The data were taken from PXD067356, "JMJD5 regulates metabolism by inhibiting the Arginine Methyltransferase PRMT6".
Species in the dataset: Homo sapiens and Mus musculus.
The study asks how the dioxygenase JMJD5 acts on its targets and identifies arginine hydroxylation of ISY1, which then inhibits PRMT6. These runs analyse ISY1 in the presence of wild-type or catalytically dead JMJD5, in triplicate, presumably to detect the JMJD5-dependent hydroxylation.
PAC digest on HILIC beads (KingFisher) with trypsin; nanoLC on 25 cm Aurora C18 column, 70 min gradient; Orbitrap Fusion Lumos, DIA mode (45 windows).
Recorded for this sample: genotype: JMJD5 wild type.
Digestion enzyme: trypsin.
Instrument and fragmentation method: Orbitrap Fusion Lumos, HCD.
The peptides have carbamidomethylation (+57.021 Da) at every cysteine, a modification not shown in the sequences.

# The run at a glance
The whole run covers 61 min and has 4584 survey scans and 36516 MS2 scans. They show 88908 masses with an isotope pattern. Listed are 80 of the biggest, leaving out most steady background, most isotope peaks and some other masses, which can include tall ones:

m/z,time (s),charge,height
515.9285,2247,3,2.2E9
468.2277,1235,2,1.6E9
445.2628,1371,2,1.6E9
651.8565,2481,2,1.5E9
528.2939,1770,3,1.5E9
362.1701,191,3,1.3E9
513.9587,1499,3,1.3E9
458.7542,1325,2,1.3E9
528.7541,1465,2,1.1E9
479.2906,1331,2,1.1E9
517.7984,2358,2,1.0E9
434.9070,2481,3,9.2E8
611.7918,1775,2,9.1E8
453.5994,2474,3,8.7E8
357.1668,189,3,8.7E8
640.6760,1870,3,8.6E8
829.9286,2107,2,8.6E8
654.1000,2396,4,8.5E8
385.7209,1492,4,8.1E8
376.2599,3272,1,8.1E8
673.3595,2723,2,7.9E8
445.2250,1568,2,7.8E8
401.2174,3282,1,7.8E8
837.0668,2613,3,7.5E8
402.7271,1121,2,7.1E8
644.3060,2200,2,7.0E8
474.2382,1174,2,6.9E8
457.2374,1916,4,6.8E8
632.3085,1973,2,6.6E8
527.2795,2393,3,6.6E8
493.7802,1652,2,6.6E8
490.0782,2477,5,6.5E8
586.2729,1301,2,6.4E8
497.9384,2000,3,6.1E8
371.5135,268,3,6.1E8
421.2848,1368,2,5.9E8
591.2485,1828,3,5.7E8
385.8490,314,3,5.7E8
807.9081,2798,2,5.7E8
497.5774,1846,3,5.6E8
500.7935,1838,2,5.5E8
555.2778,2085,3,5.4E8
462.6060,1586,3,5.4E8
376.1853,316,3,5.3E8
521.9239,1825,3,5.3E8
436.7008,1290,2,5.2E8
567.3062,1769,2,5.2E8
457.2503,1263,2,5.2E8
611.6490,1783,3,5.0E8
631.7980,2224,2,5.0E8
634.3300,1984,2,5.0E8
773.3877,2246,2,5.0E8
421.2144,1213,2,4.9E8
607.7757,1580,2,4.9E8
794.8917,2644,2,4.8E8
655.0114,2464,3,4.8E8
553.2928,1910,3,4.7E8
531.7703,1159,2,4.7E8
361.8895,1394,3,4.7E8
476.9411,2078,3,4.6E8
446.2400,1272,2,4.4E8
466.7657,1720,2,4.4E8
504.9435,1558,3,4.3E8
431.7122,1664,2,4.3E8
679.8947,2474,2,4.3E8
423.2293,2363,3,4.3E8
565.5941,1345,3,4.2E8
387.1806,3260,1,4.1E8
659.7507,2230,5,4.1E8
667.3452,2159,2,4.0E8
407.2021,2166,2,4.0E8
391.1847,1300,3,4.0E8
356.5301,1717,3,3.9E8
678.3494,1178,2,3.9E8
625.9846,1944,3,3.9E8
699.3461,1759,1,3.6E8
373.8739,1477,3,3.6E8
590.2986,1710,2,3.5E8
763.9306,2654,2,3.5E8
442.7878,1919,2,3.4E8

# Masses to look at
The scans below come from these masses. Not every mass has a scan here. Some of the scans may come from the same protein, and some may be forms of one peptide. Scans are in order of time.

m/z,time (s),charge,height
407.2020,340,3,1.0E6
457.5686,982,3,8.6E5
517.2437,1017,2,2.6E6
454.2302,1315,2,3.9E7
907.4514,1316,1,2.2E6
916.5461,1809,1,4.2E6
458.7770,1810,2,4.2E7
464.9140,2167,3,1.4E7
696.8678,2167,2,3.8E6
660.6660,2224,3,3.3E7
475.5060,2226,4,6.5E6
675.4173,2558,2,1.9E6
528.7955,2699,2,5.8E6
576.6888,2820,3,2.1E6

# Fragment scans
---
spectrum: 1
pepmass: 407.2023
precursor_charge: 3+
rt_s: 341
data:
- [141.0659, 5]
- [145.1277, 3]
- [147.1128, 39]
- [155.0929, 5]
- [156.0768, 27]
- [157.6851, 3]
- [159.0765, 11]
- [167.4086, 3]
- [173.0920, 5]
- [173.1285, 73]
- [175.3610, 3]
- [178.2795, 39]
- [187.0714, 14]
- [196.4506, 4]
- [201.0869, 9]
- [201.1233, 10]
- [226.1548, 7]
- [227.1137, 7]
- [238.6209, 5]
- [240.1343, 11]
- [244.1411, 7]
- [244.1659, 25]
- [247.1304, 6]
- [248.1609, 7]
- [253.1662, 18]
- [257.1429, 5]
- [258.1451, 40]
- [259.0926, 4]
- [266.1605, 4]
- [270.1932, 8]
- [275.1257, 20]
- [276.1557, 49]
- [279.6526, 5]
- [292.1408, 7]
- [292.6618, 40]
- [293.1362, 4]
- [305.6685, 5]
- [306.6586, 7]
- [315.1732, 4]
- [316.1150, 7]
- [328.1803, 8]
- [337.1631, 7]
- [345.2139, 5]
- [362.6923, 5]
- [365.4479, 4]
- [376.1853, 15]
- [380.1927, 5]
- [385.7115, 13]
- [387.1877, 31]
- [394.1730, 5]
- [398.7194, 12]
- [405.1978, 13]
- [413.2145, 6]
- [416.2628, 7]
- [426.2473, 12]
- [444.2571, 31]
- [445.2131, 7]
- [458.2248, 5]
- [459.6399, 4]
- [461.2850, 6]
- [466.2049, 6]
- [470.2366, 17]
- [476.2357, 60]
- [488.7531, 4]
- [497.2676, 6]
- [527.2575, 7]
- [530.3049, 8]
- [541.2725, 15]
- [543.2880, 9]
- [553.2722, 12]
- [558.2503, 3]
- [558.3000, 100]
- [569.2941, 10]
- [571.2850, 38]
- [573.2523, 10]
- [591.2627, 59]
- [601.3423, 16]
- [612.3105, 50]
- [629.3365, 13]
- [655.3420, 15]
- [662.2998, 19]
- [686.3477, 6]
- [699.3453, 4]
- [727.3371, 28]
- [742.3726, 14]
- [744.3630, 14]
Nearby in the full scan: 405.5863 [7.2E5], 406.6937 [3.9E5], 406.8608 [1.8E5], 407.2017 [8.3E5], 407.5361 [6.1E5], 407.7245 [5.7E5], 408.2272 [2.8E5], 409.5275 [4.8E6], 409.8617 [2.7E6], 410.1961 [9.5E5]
Fragment matches:
mz,ion
147.11,y1
276.16,y2
405.20,y3
476.24,y4
238.62,y4²⁺
591.26,y5
662.30,y6
270.19,b2
444.26,b4
558.30,b5
279.65,b5²⁺
629.34,b6
315.17,b6²⁺
744.36,b7
258.15,y2-H2O
387.19,y3-H2O
458.22,y4-H2O
573.25,y5-H2O
253.17,b2-NH3
426.25,b4-H2O
541.27,b5-NH3
612.31,b6-NH3
306.66,b6-NH3²⁺
727.34,b7-NH3
416.26,a4
530.30,a5
601.34,a6
159.08,int AD-CO
173.09,int AE-CO
187.07,int AD
201.09,int AE
244.14,int RS
259.09,int EE
316.12,int DAE
445.21,int RSSN
Possible identities:
  LRSSNADAEEK | almost certain
From: Polyglutamine-binding protein 1 (PQBP1, O60828)

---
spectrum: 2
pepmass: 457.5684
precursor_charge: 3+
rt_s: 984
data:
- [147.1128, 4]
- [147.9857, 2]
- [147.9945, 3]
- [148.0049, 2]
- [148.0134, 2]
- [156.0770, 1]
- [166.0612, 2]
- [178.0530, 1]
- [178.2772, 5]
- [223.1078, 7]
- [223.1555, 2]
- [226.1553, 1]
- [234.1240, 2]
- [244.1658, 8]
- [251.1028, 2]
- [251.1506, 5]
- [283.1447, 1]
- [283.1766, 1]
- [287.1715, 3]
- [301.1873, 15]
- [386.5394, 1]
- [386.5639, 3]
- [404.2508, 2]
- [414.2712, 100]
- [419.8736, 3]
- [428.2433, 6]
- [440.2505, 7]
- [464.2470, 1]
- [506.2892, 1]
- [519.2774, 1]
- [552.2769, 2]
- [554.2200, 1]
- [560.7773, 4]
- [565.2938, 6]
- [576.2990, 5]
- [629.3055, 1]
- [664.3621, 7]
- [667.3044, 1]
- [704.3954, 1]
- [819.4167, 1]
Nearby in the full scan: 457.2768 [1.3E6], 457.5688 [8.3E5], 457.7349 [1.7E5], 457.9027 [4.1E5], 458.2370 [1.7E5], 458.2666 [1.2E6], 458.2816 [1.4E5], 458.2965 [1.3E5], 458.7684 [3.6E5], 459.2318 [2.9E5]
Fragment matches:
mz,ion
147.11,y1
404.25,y4
519.28,y5
576.30,y6
704.40,y7
819.42,y8
560.78,y11²⁺
629.31,y12²⁺
419.87,y12³⁺
251.15,b2
552.28,b5
667.30,b6
223.16,a2
Possible identities:
  LHSDVDKGDGSIK | highly likely
From: Cadherin-7 (CDH7, Q9ULB5)

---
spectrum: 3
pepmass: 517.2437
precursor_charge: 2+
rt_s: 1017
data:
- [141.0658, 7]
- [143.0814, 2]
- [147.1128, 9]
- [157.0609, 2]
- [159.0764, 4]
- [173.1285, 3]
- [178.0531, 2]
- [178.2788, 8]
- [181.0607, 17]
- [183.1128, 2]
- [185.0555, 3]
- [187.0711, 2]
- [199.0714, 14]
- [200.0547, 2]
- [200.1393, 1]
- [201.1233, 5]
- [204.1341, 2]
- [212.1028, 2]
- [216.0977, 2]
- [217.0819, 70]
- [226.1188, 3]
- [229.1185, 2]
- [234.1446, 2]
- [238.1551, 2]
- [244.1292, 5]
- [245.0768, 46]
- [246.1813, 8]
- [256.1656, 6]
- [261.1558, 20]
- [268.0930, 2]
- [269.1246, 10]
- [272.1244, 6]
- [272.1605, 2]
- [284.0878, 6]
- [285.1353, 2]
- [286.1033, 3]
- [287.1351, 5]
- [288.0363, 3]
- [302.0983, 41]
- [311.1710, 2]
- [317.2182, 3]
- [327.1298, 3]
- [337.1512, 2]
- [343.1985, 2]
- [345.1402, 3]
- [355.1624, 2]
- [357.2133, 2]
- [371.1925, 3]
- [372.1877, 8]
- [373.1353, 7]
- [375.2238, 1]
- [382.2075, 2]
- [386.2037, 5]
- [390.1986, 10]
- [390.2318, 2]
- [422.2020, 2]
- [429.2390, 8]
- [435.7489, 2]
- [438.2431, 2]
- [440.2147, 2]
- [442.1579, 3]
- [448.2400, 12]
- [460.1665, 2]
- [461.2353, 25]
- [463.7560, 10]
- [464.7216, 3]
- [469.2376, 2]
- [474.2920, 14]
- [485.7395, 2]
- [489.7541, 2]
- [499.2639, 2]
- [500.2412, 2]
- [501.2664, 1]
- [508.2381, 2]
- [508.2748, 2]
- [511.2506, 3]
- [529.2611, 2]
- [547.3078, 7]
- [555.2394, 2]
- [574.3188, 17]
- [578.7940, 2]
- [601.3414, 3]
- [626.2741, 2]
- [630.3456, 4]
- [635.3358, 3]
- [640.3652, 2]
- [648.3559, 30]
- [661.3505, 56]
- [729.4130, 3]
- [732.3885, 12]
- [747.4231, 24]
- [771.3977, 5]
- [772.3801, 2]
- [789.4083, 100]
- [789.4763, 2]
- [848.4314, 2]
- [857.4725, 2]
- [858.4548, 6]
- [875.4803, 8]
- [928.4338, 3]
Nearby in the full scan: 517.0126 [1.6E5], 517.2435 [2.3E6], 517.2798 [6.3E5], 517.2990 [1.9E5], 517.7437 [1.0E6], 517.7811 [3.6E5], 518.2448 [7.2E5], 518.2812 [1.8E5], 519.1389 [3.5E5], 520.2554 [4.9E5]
Fragment matches:
mz,ion
147.11,y1
261.16,y2
390.20,y3
461.24,y4
574.32,y5
661.35,y6
732.39,y7
789.41,y8
245.08,b2
302.10,b3
373.14,b4
460.17,b5
244.13,y2-NH3
372.19,y3-H2O
771.40,y8-H2O
772.38,y8-NH3
386.20,y8-H2O²⁺
284.09,b3-H2O
442.16,b5-H2O
555.24,b6-H2O
626.27,b7-H2O
217.08,a2
345.14,a4
508.24,parent-H2O²⁺
141.07,int AS-H2O
159.08,int AS
173.13,int SL-CO
183.11,int SL-H2O
187.07,int EG
201.12,int SL
216.10,int GAS
272.16,int ASL
343.20,int ASLA
Possible identities:
  DEGASLAENK | almost certain
From: Tetratricopeptide repeat protein 33 (TTC33, Q6PID6)

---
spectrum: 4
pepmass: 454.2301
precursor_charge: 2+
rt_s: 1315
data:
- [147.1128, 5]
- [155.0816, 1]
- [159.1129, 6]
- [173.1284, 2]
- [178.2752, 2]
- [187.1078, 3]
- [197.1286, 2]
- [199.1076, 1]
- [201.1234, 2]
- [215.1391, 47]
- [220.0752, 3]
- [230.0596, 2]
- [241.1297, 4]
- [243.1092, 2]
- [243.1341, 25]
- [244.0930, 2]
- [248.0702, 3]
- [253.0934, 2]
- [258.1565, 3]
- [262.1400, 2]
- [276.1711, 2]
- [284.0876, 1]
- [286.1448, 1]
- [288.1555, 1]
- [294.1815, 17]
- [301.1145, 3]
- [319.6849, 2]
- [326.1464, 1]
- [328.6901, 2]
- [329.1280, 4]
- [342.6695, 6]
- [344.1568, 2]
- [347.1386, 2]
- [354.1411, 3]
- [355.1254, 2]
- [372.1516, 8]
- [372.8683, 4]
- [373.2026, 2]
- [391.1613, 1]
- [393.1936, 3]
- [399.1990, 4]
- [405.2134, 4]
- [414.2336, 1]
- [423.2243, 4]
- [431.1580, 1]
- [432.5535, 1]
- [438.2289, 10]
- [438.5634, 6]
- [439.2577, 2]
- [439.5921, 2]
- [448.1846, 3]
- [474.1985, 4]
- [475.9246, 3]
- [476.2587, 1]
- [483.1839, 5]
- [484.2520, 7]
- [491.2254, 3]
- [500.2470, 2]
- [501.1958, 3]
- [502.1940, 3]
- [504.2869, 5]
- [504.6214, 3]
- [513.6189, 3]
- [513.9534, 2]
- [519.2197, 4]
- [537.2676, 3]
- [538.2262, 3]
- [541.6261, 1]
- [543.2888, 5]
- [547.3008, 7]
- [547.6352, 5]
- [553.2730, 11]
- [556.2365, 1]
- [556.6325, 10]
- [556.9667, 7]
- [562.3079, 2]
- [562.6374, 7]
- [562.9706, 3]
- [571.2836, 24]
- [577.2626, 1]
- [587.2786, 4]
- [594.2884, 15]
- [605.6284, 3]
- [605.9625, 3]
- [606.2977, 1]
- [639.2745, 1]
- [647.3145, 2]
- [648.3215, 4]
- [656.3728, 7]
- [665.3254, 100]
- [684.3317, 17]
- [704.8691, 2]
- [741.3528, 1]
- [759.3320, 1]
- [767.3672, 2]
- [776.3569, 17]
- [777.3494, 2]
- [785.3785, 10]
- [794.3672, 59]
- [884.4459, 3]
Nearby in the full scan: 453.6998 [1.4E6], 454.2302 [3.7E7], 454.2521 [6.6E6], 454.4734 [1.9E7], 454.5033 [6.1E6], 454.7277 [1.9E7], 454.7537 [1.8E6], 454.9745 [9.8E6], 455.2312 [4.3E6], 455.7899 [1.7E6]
Fragment matches:
mz,ion
147.11,y1
294.18,y2
423.22,y3
537.27,y4
594.29,y5
665.33,y6
794.37,y7
243.13,b2
276.17,y2-H2O
405.21,y3-H2O
577.26,y5-NH3
647.31,y6-H2O
776.36,y7-H2O
777.35,y7-NH3
215.14,a2
243.11,int AGN
244.09,int NE
301.11,int GNE
372.15,int EAGN
391.16,int NEF
448.18,int GNEF
Possible identities:
  IEAGNEFK | almost certain
From: Death-associated protein kinase 3 (DAPK3, O43293)

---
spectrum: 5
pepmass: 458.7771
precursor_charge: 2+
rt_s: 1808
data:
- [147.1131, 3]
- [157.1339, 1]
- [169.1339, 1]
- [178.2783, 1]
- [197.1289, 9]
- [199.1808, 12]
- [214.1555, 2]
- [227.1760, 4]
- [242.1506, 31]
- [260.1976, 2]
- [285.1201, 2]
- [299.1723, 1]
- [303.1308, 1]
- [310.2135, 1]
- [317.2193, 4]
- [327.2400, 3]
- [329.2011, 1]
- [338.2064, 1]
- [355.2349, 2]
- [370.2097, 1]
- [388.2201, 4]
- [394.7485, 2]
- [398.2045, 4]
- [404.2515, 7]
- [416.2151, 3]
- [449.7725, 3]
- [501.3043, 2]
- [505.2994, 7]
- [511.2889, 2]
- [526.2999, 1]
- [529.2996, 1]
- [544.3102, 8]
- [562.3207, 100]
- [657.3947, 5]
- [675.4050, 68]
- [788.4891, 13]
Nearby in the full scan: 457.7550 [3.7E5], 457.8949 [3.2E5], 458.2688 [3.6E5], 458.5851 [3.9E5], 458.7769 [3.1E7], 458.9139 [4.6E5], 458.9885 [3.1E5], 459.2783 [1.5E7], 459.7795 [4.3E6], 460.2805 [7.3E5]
Fragment matches:
mz,ion
147.11,y1
260.20,y2
317.22,y3
404.25,y4
505.30,y5
562.32,y6
675.41,y7
338.21,y7²⁺
788.49,y8
394.75,y8²⁺
242.15,b3
355.23,b4
544.31,y6-H2O
657.39,y7-H2O
329.20,y7-H2O²⁺
214.16,a3
327.24,a4
449.77,parent-H2O²⁺
199.18,int LL-CO
227.18,int LL
303.13,int GTSG
Possible identities:
  GALLGTSGLK | almost certain
From: Death-associated protein kinase 3 (DAPK3, O43293)

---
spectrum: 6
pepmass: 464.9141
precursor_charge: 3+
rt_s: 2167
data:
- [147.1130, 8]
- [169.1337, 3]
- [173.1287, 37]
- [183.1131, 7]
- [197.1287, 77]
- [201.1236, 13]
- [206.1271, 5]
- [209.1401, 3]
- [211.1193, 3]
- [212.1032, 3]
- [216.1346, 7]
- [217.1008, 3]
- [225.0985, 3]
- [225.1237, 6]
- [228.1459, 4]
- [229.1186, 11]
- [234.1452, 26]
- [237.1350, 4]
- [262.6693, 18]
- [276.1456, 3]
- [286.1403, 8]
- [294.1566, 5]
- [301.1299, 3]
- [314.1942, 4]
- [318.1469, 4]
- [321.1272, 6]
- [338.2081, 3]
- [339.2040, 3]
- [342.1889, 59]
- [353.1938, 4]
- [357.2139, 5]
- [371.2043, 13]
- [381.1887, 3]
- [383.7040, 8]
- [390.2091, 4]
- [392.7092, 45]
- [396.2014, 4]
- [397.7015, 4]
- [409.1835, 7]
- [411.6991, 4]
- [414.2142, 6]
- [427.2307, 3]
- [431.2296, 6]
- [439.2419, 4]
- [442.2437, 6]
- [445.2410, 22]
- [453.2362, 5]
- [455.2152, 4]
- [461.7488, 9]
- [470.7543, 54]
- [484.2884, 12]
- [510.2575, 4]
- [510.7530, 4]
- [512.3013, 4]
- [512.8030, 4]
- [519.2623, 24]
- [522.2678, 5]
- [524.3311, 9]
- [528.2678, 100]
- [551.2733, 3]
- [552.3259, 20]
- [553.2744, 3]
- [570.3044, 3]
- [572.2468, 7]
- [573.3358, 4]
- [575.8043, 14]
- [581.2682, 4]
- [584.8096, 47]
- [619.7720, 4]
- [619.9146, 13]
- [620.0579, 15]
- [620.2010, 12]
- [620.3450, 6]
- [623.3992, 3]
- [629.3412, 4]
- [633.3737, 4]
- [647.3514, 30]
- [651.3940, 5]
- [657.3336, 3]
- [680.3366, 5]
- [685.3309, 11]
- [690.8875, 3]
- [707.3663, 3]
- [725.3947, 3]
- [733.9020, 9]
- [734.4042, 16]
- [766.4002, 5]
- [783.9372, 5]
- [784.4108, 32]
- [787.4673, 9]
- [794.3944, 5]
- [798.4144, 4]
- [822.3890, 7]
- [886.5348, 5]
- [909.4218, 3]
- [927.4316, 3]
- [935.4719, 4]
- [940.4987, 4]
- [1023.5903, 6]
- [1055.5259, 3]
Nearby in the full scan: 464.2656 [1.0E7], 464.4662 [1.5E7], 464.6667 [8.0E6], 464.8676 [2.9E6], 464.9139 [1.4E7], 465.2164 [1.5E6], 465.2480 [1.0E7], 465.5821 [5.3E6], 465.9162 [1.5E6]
Fragment matches:
mz,ion
147.11,y1
234.15,y2
371.20,y3
484.29,y4
647.35,y5
784.41,y6
392.71,y6²⁺
442.24,y7²⁺
940.50,y8
470.75,y8²⁺
1055.53,y9
528.27,y9²⁺
584.81,y10²⁺
390.21,y10³⁺
225.12,b2
338.21,b3
453.24,b4
510.26,b5
216.13,y2-H2O
353.19,y3-H2O
629.34,y5-H2O
766.40,y6-H2O
383.70,y6-H2O²⁺
461.75,y8-H2O²⁺
519.26,y9-H2O²⁺
575.80,y10-H2O²⁺
197.13,a2
201.12,int LD-CO
209.14,int VH-CO
225.10,int HS
229.12,int LD
237.14,int VH
286.14,int LDG
294.16,int GVH
301.13,int HY
409.18,int DGVH
414.21,int HYL
551.27,int HYLH
Possible identities:
  (pyro)-QILDGVHYLHSK | almost certain
From: Death-associated protein kinase 3 (DAPK3, O43293)

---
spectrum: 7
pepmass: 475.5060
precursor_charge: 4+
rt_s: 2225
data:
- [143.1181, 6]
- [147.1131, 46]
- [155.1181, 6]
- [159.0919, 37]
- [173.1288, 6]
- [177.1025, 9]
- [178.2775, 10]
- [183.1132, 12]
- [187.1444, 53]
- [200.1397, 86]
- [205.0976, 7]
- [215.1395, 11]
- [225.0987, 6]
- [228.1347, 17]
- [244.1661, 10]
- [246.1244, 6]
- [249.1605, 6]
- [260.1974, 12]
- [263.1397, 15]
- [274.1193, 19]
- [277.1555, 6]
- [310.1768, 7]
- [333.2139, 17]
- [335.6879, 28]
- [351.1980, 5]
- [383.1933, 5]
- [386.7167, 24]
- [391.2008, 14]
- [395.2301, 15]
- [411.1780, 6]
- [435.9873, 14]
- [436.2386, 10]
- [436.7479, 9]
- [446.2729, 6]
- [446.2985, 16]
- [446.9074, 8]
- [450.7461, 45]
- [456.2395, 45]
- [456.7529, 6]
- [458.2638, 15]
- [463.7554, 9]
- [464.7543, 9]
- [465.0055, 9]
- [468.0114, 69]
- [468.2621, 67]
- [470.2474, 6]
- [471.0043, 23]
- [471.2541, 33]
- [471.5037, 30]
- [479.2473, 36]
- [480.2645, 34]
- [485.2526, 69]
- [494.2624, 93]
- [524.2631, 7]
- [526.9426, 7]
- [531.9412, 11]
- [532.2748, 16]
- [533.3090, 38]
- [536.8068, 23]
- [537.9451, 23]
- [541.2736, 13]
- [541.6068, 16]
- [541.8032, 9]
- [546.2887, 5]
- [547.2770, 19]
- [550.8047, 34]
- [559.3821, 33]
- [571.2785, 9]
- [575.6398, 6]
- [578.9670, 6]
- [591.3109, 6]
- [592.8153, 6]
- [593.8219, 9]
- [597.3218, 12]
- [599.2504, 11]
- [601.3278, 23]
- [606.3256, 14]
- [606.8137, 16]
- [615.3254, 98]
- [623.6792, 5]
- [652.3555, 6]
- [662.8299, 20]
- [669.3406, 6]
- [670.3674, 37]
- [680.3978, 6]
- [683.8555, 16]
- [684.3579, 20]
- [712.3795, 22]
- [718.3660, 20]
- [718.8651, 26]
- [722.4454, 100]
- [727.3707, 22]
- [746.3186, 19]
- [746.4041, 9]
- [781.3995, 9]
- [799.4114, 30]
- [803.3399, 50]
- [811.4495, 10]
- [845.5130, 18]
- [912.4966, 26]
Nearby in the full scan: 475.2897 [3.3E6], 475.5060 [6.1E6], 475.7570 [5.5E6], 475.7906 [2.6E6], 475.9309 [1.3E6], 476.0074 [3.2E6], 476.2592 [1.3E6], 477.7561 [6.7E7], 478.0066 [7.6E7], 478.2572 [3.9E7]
Fragment matches:
mz,ion
147.11,y1
260.20,y2
446.27,y3
533.31,y4
670.37,y5
335.69,y5²⁺
799.41,y6
912.50,y7
456.75,y7²⁺
351.20,b5²⁺
386.72,b6²⁺
450.75,b7²⁺
494.26,b8²⁺
550.80,b9²⁺
615.33,b10²⁺
683.86,b11²⁺
456.24,b11³⁺
727.37,b12²⁺
485.25,b12³⁺
547.28,b13³⁺
652.36,y5-H2O
781.40,y6-H2O
391.20,y6-H2O²⁺
571.28,b4-NH3
684.36,b5-NH3
541.80,b9-H2O²⁺
606.33,b10-H2O²⁺
606.81,b10-NH3²⁺
718.37,b12-H2O²⁺
718.87,b12-NH3²⁺
471.00,parent-H2O⁴⁺
471.25,parent-NH3⁴⁺
187.14,int TI-CO
215.14,int TI
225.10,int HS
246.12,int SW-CO
274.12,int SW
411.18,int HSW
524.26,int HSWI
159.09,imm W
471.50,parent-NH3⁴⁺ isotope
Possible identities:
  (carb)-RRMTIAQSLEHSWIK | more likely than not
From: Death-associated protein kinase 3 (DAPK3, O43293), if the peptide is right

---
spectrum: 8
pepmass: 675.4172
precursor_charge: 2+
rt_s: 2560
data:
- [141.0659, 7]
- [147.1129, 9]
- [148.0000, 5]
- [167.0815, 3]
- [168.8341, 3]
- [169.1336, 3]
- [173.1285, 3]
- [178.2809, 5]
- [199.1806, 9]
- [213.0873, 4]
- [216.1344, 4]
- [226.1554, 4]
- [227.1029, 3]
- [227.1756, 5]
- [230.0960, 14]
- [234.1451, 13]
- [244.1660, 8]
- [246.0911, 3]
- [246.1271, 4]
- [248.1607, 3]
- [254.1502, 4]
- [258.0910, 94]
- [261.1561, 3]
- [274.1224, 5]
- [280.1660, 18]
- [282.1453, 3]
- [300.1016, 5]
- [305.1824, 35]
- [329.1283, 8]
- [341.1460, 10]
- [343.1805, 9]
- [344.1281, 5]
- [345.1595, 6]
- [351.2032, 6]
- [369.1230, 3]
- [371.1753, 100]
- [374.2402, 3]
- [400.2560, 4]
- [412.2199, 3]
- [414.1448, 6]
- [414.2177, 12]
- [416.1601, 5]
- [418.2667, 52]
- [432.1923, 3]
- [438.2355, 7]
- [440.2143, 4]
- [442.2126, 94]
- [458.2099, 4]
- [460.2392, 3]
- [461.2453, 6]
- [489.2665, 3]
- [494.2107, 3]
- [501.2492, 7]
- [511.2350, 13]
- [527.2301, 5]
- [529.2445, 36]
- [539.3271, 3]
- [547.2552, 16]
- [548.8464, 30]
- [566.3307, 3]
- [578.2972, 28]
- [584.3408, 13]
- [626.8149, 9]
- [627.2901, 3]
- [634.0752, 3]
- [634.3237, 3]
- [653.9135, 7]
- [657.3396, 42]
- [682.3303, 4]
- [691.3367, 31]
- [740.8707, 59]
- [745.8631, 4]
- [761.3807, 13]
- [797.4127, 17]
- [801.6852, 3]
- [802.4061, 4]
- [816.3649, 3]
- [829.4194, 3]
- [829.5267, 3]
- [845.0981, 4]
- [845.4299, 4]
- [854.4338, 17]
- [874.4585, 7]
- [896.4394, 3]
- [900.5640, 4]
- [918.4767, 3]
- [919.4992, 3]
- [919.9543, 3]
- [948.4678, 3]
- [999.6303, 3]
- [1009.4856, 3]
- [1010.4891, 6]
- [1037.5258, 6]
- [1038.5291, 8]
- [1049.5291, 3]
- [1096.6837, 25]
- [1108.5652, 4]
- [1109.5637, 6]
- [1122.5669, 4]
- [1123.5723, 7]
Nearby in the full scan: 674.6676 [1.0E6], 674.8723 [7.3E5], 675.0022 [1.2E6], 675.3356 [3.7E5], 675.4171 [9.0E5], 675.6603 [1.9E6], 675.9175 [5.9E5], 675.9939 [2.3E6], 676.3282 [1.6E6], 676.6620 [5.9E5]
Fragment matches: none made
Possible identities: no peptide assigned

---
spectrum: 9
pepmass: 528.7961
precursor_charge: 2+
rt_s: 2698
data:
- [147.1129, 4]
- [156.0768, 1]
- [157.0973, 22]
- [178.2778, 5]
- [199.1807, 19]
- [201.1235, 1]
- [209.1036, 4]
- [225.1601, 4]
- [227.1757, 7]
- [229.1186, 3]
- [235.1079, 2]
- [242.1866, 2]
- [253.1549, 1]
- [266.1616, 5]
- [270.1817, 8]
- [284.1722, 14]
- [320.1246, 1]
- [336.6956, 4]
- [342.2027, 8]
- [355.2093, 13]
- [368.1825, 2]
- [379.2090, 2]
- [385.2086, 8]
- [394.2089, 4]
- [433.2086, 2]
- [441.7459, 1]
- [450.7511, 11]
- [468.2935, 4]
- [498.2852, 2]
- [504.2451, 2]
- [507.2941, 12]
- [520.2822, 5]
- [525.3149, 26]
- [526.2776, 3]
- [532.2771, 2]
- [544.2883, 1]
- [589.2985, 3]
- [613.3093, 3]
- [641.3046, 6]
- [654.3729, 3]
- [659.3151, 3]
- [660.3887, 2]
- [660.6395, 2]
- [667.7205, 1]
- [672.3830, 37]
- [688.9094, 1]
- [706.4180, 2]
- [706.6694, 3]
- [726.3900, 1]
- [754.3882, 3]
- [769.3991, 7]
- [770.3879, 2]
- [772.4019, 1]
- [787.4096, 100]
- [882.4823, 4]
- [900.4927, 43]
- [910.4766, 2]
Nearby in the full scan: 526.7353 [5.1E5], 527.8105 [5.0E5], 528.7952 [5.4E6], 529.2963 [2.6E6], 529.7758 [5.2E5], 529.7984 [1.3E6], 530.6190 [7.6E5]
Fragment matches:
mz,ion
147.11,y1
284.17,y2
355.21,y3
468.29,y4
525.31,y5
672.38,y6
336.70,y6²⁺
787.41,y7
394.21,y7²⁺
900.49,y8
450.75,y8²⁺
157.10,b1
270.18,b2
385.21,b3
532.28,b4
589.30,b5
910.48,b8
266.16,y2-H2O
769.40,y7-H2O
770.39,y7-NH3
882.48,y8-H2O
441.75,y8-H2O²⁺
242.19,a2
520.28,parent-NH3²⁺
201.12,int ID-CO
209.10,int AH
229.12,int ID
320.12,int DFG
379.21,int GIAH
433.21,int IDFG
Possible identities:
  (carb)-LIDFGIAHK | more likely than not
  (carb)-IIDFGLAHK | less likely
The sequence fits with Ile and with Leu.
From: Death-associated protein kinase 3 (DAPK3, O43293) (or a close relative)

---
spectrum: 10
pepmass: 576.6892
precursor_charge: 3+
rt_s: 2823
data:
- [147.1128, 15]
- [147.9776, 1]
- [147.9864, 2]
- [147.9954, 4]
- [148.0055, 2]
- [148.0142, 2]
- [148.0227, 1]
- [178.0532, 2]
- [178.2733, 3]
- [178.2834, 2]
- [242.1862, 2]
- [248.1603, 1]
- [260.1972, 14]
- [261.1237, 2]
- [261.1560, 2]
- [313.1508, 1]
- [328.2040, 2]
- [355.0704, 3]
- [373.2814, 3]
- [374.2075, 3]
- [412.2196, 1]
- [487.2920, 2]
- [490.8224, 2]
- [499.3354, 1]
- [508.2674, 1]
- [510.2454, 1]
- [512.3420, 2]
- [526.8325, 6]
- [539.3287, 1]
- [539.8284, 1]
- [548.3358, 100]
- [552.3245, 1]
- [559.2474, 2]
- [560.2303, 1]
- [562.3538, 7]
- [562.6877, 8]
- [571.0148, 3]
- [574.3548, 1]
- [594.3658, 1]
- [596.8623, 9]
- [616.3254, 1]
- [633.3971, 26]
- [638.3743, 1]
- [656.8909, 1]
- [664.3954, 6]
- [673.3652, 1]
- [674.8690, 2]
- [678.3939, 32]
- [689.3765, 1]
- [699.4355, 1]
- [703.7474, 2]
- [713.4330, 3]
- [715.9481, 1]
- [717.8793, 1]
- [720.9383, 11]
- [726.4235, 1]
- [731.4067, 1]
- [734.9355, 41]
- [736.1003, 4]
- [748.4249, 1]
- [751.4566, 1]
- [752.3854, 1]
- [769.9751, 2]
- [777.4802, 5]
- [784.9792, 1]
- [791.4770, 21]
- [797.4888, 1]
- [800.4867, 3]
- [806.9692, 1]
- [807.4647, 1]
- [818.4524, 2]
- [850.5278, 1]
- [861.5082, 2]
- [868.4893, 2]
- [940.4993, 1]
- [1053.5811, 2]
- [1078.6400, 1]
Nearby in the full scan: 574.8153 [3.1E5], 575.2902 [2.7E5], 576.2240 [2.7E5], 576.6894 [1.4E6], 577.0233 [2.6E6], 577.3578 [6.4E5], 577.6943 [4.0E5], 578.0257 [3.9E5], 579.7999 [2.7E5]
Fragment matches:
mz,ion
147.11,y1
260.20,y2
373.28,y3
633.40,y5
748.42,y6
861.51,y7
328.20,b5²⁺
490.82,b8²⁺
548.34,b9²⁺
596.86,b10²⁺
678.39,b11²⁺
734.94,b12²⁺
791.48,b13²⁺
242.19,y2-H2O
784.98,y13-NH3²⁺
638.37,b5-NH3
751.46,b6-NH3
850.53,b7-NH3
1078.64,b9-NH3
539.33,b9-H2O²⁺
726.42,b12-NH3²⁺
571.01,parent-NH3³⁺
261.12,int PY
374.21,int PYL
487.29,int PYLL
539.83,b9-H2O²⁺ isotope
Possible identities:
  (carb)-VRVTRLVLDPYLLK | more likely than not
From: Small ribosomal subunit protein uS17m (MRPS17, Q9Y2R5), if the peptide is right

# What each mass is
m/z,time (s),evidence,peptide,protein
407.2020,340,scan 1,LRSSNADAEEK,PQBP1
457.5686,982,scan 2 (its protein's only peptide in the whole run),LHSDVDKGDGSIK,CDH7 (rests on one peptide)
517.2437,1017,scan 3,DEGASLAENK,TTC33
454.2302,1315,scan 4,IEAGNEFK,DAPK3
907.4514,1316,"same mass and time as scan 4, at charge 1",IEAGNEFK,DAPK3
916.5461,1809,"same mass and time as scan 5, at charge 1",GALLGTSGLK,DAPK3
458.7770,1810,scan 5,GALLGTSGLK,DAPK3
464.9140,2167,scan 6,(pyro)-QILDGVHYLHSK,DAPK3
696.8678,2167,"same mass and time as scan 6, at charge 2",(pyro)-QILDGVHYLHSK,DAPK3
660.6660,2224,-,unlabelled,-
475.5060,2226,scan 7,(carb)-RRMTIAQSLEHSWIK (uncertain),"DAPK3, if the peptide is right"
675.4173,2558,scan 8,unlabelled,-
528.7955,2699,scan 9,(carb)-LIDFGIAHK (I or L uncertain),DAPK3 (or a close relative)
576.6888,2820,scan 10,(carb)-VRVTRLVLDPYLLK (uncertain),"MRPS17, if the peptide is right"

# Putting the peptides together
- Scans 4, 5, 6 and 9: 4 peptides of Death-associated protein kinase 3 (DAPK3, O43293). These scans cover residues 122-133, 159-175 and 401-410 of its 454 residues. 1 of the peptides could also come from a close relative. Scan 7 may belong here too.